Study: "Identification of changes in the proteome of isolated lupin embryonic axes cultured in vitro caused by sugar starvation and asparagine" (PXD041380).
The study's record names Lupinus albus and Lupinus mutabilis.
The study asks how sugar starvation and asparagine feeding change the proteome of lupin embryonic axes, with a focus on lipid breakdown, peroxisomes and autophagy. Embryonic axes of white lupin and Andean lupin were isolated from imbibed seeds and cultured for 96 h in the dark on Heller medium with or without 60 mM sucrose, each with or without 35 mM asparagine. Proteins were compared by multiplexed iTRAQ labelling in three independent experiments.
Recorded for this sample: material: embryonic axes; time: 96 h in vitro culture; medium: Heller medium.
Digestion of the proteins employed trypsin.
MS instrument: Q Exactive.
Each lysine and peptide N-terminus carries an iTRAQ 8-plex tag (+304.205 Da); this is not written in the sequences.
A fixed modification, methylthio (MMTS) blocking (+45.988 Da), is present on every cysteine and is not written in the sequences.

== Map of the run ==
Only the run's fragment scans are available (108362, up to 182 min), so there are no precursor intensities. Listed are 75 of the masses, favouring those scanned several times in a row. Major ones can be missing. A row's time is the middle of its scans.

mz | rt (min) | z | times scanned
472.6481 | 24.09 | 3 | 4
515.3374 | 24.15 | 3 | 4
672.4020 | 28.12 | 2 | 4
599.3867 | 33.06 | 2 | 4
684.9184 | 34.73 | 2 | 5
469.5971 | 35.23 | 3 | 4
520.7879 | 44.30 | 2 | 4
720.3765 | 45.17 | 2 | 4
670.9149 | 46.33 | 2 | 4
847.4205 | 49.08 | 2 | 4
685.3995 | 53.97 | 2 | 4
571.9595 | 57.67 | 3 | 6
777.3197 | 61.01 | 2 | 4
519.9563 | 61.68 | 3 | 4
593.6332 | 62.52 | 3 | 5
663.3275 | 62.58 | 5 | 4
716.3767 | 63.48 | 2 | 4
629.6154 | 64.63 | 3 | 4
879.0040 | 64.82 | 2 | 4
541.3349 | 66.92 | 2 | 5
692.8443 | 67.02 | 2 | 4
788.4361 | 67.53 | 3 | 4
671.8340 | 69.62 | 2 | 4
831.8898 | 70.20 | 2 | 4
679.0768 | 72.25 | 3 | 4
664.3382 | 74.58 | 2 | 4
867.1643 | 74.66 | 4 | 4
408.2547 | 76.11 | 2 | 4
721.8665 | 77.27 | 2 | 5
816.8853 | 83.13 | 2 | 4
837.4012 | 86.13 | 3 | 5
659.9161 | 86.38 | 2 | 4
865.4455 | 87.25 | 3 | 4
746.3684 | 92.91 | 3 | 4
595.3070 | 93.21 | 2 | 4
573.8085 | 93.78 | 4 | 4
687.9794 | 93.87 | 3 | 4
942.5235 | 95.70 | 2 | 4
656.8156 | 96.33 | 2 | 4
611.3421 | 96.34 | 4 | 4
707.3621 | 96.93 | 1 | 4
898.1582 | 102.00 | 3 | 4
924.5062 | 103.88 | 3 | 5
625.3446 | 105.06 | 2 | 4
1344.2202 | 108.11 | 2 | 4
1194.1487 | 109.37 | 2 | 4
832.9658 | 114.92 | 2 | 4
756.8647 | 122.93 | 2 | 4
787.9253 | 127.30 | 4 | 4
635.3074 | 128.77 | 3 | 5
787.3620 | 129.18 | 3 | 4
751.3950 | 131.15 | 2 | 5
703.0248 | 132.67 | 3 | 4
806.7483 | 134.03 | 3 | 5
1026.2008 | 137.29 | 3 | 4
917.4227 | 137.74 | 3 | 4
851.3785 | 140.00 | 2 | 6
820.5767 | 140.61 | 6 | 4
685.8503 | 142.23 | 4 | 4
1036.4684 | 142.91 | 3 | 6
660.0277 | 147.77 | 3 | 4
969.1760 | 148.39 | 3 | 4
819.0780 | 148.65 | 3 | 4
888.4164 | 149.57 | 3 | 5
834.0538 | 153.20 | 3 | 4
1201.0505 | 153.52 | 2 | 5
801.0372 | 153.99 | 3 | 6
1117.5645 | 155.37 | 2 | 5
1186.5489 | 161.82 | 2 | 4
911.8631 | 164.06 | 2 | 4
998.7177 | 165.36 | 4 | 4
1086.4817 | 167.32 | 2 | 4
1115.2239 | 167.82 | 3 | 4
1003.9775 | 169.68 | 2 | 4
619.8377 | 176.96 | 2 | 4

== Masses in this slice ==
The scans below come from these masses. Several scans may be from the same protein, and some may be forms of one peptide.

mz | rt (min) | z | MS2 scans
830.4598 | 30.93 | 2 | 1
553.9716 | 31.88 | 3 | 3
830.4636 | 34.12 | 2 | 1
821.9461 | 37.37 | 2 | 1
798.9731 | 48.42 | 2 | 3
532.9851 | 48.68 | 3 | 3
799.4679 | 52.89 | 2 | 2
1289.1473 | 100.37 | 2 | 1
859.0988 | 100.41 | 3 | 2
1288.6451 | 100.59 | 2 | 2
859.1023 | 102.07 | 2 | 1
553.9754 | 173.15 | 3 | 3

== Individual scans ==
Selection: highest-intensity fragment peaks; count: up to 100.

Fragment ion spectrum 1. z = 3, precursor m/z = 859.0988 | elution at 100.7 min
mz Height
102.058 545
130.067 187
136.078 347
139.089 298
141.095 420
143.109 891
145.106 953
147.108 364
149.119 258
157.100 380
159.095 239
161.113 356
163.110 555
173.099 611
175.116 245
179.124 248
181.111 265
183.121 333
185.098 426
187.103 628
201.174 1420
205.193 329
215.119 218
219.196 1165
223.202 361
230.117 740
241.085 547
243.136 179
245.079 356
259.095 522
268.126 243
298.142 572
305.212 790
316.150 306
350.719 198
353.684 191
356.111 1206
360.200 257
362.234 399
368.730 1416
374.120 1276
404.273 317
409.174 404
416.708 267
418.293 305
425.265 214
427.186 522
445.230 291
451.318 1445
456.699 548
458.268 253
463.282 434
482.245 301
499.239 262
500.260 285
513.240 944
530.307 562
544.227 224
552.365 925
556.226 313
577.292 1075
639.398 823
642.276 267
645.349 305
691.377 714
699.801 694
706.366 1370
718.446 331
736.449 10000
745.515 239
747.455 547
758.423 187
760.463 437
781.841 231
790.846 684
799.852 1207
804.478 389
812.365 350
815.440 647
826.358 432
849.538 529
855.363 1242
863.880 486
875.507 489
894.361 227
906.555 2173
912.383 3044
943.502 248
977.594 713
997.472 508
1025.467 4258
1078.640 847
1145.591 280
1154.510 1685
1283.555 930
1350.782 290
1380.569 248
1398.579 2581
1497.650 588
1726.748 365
Fragment annotation: y1 +K = 451.318 | y2 +T = 552.365 | y3 +S = 639.398 | y4 +P = 736.449 | y4++ = 368.730 | y5 +L = 849.538 | y6 +G = 906.555 | y7 +A = 977.594 | y8 +T = 1078.640 | b1 +G = 362.234 | b2 +T = 463.282 | b4 +NE = 706.366 | b5 +C = 855.363 | b6 +G = 912.383 | b7 +I = 1025.467 | b8 +E = 1154.510 | b11 +DDI = 1497.650 | b14 +TAG = 1726.748 | y4-H2O = 718.446 | a7 = 997.472 | int(IE) = 243.136 | intact tag = 305.212
Match: GTNECGIEDDITAGLPSTK (confidence 99%)

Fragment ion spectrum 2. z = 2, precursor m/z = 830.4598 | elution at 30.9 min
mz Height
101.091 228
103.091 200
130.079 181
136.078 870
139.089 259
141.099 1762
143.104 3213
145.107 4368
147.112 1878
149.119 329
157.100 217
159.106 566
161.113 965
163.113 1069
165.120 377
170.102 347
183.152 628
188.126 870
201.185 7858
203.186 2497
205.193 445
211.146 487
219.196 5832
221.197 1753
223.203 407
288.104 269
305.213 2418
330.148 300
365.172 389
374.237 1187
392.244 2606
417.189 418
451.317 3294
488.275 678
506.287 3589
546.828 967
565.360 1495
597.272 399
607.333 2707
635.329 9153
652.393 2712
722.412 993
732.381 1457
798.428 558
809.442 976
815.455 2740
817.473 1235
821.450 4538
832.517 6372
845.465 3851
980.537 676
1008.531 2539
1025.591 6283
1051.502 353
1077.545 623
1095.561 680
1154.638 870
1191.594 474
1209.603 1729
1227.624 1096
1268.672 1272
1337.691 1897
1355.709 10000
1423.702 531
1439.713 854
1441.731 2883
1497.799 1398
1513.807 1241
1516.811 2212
Fragment annotation: y1 +K = 451.317 | y2 +N = 565.360 | y3 +S = 652.393 | y4 +Y = 815.455 | y6 +PI = 1025.591 | y7 +E = 1154.638 | y8 +N = 1268.672 | b1 +S = 392.244 | b2 +N = 506.287 | b3 +E = 635.329 | b4 +P = 732.381 | b5 +I = 845.465 | b6 +Y = 1008.531 | b7 +S = 1095.561 | b8 +N = 1209.603 | y4-NH3 = 798.428 | b2-H2O = 488.275 | b7-H2O = 1077.545 | b8-H2O = 1191.594 | a3 = 607.333 | a5 = 817.473 | a6 = 980.537 | precursor-H2O++ = 821.450 | intact tag = 305.213
Match: SNEPIYSNK (confidence 99%)

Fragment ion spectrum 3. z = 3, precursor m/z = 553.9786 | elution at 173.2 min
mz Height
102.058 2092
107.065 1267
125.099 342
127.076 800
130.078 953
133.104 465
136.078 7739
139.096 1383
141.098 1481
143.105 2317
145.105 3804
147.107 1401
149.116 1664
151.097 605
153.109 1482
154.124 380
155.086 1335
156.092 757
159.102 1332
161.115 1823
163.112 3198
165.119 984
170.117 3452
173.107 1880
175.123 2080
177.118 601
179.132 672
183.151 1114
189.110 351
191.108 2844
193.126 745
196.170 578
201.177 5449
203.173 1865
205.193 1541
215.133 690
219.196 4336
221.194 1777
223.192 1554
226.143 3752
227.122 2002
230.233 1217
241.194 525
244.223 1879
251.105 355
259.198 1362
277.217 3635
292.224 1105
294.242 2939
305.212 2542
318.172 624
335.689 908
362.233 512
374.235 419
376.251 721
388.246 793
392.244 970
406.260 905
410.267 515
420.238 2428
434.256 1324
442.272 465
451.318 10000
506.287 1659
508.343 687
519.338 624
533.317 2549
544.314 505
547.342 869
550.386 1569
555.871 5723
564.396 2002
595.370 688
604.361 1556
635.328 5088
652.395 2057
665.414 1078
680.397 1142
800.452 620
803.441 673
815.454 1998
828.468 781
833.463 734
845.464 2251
The same neutral mass as scan 2, at another charge, but 142 min later. The peaks in common include that scan's b1, b2, b3, b5, y1, y3 and y4.
Fragment annotation: y1 +K = 451.318 | y3 +SN = 652.395 | y4 +Y = 815.454 | b1 +S = 392.244 | b2 +N = 506.287 | b3 +E = 635.328 | b5 +PI = 845.464 | intact tag = 305.212
Match: SNEPIYSNK (confidence 98%)

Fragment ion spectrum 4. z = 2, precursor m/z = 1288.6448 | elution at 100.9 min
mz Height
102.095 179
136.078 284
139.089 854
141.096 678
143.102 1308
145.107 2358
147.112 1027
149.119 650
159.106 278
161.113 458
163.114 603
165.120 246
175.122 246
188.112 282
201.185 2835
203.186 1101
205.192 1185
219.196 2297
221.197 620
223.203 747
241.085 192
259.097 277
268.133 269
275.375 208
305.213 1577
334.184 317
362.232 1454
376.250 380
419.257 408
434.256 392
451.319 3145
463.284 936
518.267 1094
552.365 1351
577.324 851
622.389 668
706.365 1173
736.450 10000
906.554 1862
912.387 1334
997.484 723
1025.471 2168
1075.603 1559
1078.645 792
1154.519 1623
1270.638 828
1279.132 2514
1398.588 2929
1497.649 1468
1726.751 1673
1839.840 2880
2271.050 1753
Fragment annotation: y1 +K = 451.319 | y2 +T = 552.365 | y4 +PS = 736.450 | y6 +GL = 906.554 | y8 +TA = 1078.645 | b1 +G = 362.232 | b2 +T = 463.284 | b3 +N = 577.324 | b4 +E = 706.365 | b6 +CG = 912.387 | b7 +I = 1025.471 | b8 +E = 1154.519 | b11 +DDI = 1497.649 | b14 +TAG = 1726.751 | b15 +L = 1839.840 | precursor-H2O++ = 1279.132 | intact tag = 305.213
Match: GTNECGIEDDITAGLPSTK isolated at M+1 (confidence 99%)

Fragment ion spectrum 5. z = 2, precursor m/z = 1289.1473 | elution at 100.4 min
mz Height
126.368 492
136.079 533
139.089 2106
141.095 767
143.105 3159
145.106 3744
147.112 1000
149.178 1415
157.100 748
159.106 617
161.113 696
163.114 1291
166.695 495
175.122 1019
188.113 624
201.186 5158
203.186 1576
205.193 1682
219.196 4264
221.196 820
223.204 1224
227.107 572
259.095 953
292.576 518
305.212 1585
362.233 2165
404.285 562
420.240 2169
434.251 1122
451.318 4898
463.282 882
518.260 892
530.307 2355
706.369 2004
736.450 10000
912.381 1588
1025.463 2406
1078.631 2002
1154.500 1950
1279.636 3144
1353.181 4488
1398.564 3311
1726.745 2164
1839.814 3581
Fragment annotation: y1 +K = 451.318 | y4 +PST = 736.450 | y8 = 1078.631 | b1 +G = 362.233 | b2 +T = 463.282 | b4 +NE = 706.369 | b6 +CG = 912.381 | b7 +I = 1025.463 | b8 +E = 1154.500 | b14 = 1726.745 | b15 +L = 1839.814 | precursor-NH3++ = 1279.636 | intact tag = 305.212
Match: GTNECGIEDDITAGLPSTK isolated at M+2 (confidence 99%)

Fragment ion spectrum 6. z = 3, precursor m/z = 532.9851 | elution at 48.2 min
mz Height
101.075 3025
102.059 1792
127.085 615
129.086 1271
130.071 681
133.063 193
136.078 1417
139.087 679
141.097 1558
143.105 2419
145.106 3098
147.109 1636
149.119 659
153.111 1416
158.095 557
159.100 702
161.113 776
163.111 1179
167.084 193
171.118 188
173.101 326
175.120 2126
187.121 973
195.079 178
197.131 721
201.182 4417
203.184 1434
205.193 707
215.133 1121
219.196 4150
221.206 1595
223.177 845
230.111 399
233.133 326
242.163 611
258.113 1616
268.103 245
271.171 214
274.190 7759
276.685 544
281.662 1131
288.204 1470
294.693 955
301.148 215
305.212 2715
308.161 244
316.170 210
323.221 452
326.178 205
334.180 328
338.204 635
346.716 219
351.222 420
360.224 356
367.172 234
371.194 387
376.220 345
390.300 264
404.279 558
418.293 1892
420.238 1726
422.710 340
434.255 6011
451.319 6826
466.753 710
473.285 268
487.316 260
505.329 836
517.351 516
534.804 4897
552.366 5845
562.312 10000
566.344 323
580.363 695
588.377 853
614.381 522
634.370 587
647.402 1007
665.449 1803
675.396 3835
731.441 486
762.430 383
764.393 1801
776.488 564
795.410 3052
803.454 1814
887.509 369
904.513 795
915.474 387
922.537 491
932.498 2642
Fragment annotation: y1 +K = 451.319 | y2 +T = 552.366 | y2++ = 276.685 | y3 +L = 665.449 | b1 +E = 434.255 | b2 +Q = 562.312 | b3 +I = 675.396 | b4 +Q = 803.454 | b5 +E = 932.498 | y4-H2O = 776.488 | b5-NH3 = 915.474 | a3 = 647.402 | int(IQE) = 371.194 | intact tag = 305.212
Match: EQIQELTK (confidence 99%)

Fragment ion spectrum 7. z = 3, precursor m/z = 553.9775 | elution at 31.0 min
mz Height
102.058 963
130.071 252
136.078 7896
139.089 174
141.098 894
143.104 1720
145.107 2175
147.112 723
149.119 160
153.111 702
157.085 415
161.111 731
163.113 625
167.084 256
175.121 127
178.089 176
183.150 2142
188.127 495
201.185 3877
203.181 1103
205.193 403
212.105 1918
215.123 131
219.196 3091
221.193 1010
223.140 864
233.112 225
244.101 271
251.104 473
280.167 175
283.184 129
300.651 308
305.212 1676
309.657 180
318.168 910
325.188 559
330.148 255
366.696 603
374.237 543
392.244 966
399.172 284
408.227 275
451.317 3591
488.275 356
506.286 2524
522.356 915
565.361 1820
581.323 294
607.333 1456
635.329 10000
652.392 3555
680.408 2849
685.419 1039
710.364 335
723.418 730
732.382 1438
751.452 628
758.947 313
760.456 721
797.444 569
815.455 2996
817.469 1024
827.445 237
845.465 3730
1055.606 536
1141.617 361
Same precursor as scan 3, but 142 min earlier. Shared peaks include scan 3's b1, b2, b3, b5, y1, y3 and y4.
Fragment annotation: y1 +K = 451.317 | y2 +N = 565.361 | y2++ = 283.184 | y3 +S = 652.392 | y4 +Y = 815.455 | y4++ = 408.227 | b1 +S = 392.244 | b2 +N = 506.286 | b3 +E = 635.329 | b4 +P = 732.382 | b5 +I = 845.465 | y4-H2O = 797.444 | b2-H2O = 488.275 | a3 = 607.333 | a5 = 817.469 | int(YS) = 251.104 | intact tag = 305.212
Match: SNEPIYSNK (confidence 99%)

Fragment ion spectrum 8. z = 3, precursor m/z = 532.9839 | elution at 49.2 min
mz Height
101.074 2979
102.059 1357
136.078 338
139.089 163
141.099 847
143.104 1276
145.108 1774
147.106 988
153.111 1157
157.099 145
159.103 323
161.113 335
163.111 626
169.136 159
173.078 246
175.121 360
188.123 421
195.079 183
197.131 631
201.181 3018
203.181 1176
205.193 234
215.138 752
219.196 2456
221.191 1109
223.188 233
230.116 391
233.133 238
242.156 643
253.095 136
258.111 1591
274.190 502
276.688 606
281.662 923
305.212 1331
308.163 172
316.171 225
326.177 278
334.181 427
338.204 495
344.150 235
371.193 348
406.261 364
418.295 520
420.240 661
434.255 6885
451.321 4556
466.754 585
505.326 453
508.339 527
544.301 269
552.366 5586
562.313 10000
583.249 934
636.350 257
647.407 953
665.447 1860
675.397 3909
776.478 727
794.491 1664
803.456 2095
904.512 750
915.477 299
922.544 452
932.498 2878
The same precursor as scan 6. Recurring here: that scan's b2, b3, b4, b5, y1, y2, y2++ and y3.
Fragment annotation: y1 +K = 451.321 | y2 +T = 552.366 | y2++ = 276.688 | y3 +L = 665.447 | y4 +E = 794.491 | y5 +Q = 922.544 | b1 +E = 434.255 | b2 +Q = 562.313 | b3 +I = 675.397 | b4 +Q = 803.456 | b5 +E = 932.498 | y4-H2O = 776.478 | b2-H2O = 544.301 | b5-NH3 = 915.477 | a1 = 406.261 | a3 = 647.407 | int(LT) = 215.138 | int(IQE) = 371.193 | intact tag = 305.212
Match: EQIQELTK (confidence 99%)

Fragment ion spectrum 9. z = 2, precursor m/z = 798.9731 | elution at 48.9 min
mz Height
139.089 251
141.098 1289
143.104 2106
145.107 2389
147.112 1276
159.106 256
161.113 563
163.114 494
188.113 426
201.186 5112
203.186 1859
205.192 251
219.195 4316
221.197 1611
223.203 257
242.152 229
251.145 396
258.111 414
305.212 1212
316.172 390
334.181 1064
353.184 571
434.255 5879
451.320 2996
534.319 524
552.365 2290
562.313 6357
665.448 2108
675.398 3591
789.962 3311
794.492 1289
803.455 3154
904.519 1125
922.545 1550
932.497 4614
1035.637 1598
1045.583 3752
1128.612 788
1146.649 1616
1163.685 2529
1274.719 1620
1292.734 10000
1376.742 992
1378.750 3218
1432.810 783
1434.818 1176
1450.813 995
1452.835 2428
The same neutral mass as scan 8, in a different charge state and at about the same time. Recurring here: scan 8's b3, b4, b5, y1, y2, y3, y4 and y5.
Fragment annotation: y1 +K = 451.320 | y2 +T = 552.365 | y3 +L = 665.448 | y4 +E = 794.492 | y5 +Q = 922.545 | y6 +I = 1035.637 | y7 +Q = 1163.685 | b1 +E = 434.255 | b2 +Q = 562.313 | b3 +I = 675.398 | b4 +Q = 803.455 | b5 +E = 932.497 | b6 +L = 1045.583 | b7-H2O = 1128.612 | a2 = 534.319 | precursor-H2O++ = 789.962 | intact tag = 305.212
Match: EQIQELTK (confidence 99%)

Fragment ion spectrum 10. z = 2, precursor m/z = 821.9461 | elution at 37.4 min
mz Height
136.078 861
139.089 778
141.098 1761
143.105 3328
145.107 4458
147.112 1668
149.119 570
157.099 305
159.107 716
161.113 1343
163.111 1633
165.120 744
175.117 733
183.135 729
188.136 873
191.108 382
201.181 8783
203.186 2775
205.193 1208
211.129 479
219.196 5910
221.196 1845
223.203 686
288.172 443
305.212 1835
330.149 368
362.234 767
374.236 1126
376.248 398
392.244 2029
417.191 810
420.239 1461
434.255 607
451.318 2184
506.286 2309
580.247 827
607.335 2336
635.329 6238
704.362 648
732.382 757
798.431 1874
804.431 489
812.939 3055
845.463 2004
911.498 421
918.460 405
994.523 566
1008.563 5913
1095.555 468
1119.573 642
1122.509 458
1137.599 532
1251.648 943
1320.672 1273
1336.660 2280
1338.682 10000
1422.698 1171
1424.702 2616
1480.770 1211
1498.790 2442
Relative to scan 2, the neutral mass is about 17.03 Da lighter. The peaks in common include scan 2's b1, b2, b3, b4, b5, b7 and y1. Shifted by that mass: that scan's y4 to 798.431, y6 to 1008.563, y7 to 1137.599, y8 to 1251.648.
Fragment annotation: y1 +K = 451.318 | y4 +YSN(-17.03) = 798.431 | y6 +PI = 1008.563 | y7 +E = 1137.599 | y8 +N = 1251.648 | b1 +S = 392.244 | b2 +N = 506.286 | b3 +E = 635.329 | b4 +P = 732.382 | b5 +I = 845.463 | b7 +YS = 1095.555 | a3 = 607.335 | precursor-H2O++ = 812.939 | intact tag = 305.212
Match: SNEPIYSN(-17.03)K (confidence 90%)

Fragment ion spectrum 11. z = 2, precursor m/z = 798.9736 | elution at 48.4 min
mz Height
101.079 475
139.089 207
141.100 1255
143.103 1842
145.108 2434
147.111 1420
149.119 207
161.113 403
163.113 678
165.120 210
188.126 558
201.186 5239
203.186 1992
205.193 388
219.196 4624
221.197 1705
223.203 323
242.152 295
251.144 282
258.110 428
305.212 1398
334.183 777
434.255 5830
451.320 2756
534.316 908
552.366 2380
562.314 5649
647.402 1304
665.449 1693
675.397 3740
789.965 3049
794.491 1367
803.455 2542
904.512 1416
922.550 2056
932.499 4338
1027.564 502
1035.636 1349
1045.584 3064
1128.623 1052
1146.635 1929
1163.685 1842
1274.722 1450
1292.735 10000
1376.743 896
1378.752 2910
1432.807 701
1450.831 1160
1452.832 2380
The same neutral mass as scan 6, at another charge and at about the same time. The peaks in common include that scan's b1, b2, b3, b4, b5, y1, y2 and y3.
Fragment annotation: y1 +K = 451.320 | y2 +T = 552.366 | y3 +L = 665.449 | y4 +E = 794.491 | y5 +Q = 922.550 | y6 +I = 1035.636 | y7 +Q = 1163.685 | b1 +E = 434.255 | b2 +Q = 562.314 | b3 +I = 675.397 | b4 +Q = 803.455 | b5 +E = 932.499 | b6 +L = 1045.584 | b7 +T = 1146.635 | b6-H2O = 1027.564 | b7-H2O = 1128.623 | a2 = 534.316 | a3 = 647.402 | precursor-H2O++ = 789.965 | int(QI) = 242.152 | int(QE) = 258.110 | intact tag = 305.212
Match: EQIQELTK (confidence 99%)

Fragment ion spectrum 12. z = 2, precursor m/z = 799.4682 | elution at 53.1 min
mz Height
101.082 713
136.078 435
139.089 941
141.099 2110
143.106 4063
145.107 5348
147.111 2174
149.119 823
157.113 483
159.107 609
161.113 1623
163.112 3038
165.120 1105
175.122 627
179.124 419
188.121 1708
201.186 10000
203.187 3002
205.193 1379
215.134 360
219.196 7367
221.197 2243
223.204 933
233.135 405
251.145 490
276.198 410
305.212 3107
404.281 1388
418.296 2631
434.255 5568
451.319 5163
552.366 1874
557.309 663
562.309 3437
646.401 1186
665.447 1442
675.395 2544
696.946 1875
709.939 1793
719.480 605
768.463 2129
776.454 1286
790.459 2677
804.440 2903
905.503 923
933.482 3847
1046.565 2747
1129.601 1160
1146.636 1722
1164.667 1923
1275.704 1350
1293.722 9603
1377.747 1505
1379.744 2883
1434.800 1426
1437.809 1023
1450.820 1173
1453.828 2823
Relative to scan 6, the neutral mass is about 0.99 Da heavier. Shared peaks include scan 6's b1, b2, b3, y1, y2 and y3. Shifted by that mass: that scan's b4 to 804.440, b5 to 933.482.
Fragment annotation: y1 +K = 451.319 | y2 +T = 552.366 | y3 +L = 665.447 | y7 = 1164.667 | b1 +E = 434.255 | b2 +Q = 562.309 | b3 +I = 675.395 | b4 +Q(+0.98) = 804.440 | b5 +E = 933.482 | b6 +L = 1046.565 | b7-H2O = 1129.601 | precursor-H2O++ = 790.459 | intact tag = 305.212
Match: EQIQ(+0.98)ELTK (confidence 99%)

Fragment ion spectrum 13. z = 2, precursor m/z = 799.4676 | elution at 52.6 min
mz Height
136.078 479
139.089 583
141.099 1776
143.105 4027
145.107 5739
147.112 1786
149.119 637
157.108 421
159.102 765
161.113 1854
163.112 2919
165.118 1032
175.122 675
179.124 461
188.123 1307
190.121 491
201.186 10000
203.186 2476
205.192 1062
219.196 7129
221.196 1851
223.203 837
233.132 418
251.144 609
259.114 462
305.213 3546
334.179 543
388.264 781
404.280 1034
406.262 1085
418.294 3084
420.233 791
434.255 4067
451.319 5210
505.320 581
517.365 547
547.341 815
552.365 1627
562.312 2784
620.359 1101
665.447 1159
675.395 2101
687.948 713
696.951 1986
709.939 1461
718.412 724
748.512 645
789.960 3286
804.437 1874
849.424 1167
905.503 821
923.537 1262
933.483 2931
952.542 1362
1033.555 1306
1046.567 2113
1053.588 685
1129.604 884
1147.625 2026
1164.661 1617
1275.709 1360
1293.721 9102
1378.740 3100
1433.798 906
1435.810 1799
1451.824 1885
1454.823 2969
Same precursor as scan 12. Recurring here: that scan's b3, b4, b5, b6, y1, y2, y3 and y7.
Fragment annotation: y1 +K = 451.319 | y2 +T = 552.365 | y3 +L = 665.447 | y5 +Q(+0.98)E = 923.537 | y7 +QI = 1164.661 | b1 +E = 434.255 | b2 +Q = 562.312 | b3 +I = 675.395 | b4 +Q(+0.98) = 804.437 | b5 +E = 933.483 | b6 +L = 1046.567 | b7 +T = 1147.625 | b7-H2O = 1129.604 | a1 = 406.262 | intact tag = 305.213
Match: EQIQ(+0.98)ELTK (confidence 99%)

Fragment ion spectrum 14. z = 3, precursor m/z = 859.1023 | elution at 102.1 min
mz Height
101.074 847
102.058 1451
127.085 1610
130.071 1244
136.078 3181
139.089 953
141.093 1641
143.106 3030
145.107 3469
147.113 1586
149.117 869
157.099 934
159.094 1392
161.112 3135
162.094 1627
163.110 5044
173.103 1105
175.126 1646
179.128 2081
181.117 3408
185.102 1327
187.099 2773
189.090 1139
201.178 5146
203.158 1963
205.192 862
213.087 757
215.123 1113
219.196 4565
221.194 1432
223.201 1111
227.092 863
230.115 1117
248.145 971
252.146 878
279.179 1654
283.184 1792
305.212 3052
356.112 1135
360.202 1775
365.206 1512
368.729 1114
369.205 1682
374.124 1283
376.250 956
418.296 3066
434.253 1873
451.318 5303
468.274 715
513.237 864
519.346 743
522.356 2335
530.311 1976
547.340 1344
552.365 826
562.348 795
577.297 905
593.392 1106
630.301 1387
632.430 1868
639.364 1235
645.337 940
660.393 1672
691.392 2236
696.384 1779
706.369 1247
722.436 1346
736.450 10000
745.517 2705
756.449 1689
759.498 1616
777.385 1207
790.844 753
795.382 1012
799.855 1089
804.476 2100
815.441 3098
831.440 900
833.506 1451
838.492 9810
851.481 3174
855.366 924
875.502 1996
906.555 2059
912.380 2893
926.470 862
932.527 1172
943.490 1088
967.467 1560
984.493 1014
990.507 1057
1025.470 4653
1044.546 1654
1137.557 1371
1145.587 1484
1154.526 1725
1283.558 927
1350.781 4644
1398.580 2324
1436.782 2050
Same precursor as scan 1. The peaks in common include that scan's b5, b6, b7, y1, y2, y4, y4++ and y6.
Fragment annotation: y1 +K = 451.318 | y2 +T = 552.365 | y4 +PS = 736.450 | y4++ = 368.729 | y6 +GL = 906.555 | b4 = 706.369 | b5 +C = 855.366 | b6 +G = 912.380 | b7 +I = 1025.470 | intact tag = 305.212
Match: GTNECGIEDDITAGLPSTK (confidence 99%)

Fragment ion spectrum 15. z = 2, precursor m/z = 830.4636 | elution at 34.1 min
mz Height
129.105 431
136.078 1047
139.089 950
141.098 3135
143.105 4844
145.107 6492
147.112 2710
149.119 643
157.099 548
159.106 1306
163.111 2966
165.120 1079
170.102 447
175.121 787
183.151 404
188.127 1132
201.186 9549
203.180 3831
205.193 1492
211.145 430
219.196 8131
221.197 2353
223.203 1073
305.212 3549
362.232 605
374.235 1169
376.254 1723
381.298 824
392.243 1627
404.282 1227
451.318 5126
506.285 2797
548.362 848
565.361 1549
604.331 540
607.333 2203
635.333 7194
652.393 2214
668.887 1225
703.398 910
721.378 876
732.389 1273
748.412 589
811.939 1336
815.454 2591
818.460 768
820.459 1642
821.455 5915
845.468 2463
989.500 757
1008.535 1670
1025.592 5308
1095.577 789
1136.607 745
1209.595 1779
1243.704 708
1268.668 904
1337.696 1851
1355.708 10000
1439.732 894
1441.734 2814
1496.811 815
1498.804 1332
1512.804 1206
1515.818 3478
The same neutral mass as scan 3, in a different charge state, but 139 min earlier. Recurring here: scan 3's b1, b2, b3, b5, y1, y3 and y4.
Fragment annotation: y1 +K = 451.318 | y2 +N = 565.361 | y3 +S = 652.393 | y4 +Y = 815.454 | y6 +PI = 1025.592 | y8 +NE = 1268.668 | b1 +S = 392.243 | b2 +N = 506.285 | b3 +E = 635.333 | b4 +P = 732.389 | b5 +I = 845.468 | b6 +Y = 1008.535 | b7 +S = 1095.577 | b8 +N = 1209.595 | y7-H2O = 1136.607 | a3 = 607.333 | precursor-H2O++ = 821.455 | immonium Y = 136.078 | intact tag = 305.212
Match: SNEPIYSNK (confidence 99%)

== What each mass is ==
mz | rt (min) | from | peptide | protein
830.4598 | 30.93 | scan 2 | SNEPIYSNK | Conglutin beta 1 (Q53HY0)
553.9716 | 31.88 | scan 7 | SNEPIYSNK | Conglutin beta 1 (Q53HY0)
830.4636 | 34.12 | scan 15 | SNEPIYSNK | Conglutin beta 1 (Q53HY0)
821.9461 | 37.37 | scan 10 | SNEPIYSN(-17.03)K | Conglutin beta 1 (Q53HY0)
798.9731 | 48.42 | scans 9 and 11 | EQIQELTK | Conglutin beta 1 (Q53HY0)
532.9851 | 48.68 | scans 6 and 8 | EQIQELTK | Conglutin beta 1 (Q53HY0)
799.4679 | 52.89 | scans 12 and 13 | EQIQ(+0.98)ELTK | Conglutin beta 1 (Q53HY0)
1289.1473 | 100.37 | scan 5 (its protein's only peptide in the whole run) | GTNECGIEDDITAGLPSTK isolated at M+2 | Putative cathepsin B (A0A6A4P418) (rests on one peptide)
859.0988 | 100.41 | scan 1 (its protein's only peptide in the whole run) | GTNECGIEDDITAGLPSTK | Putative cathepsin B (A0A6A4P418) (rests on one peptide)
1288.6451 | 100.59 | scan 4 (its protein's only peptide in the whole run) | GTNECGIEDDITAGLPSTK isolated at M+1 | Putative cathepsin B (A0A6A4P418) (rests on one peptide)
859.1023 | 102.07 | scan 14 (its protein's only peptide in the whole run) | GTNECGIEDDITAGLPSTK | Putative cathepsin B (A0A6A4P418) (rests on one peptide)
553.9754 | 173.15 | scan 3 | SNEPIYSNK | Conglutin beta 1 (Q53HY0)

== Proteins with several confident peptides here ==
- Scans 2, 3, 6, 7, 8, 9, 10, 11, 12, 13 and 15: 2 peptides of Conglutin beta 1 (Q53HY0, Lupinus albus). These scans cover residues 308-315 and 336-344 of its 531 residues.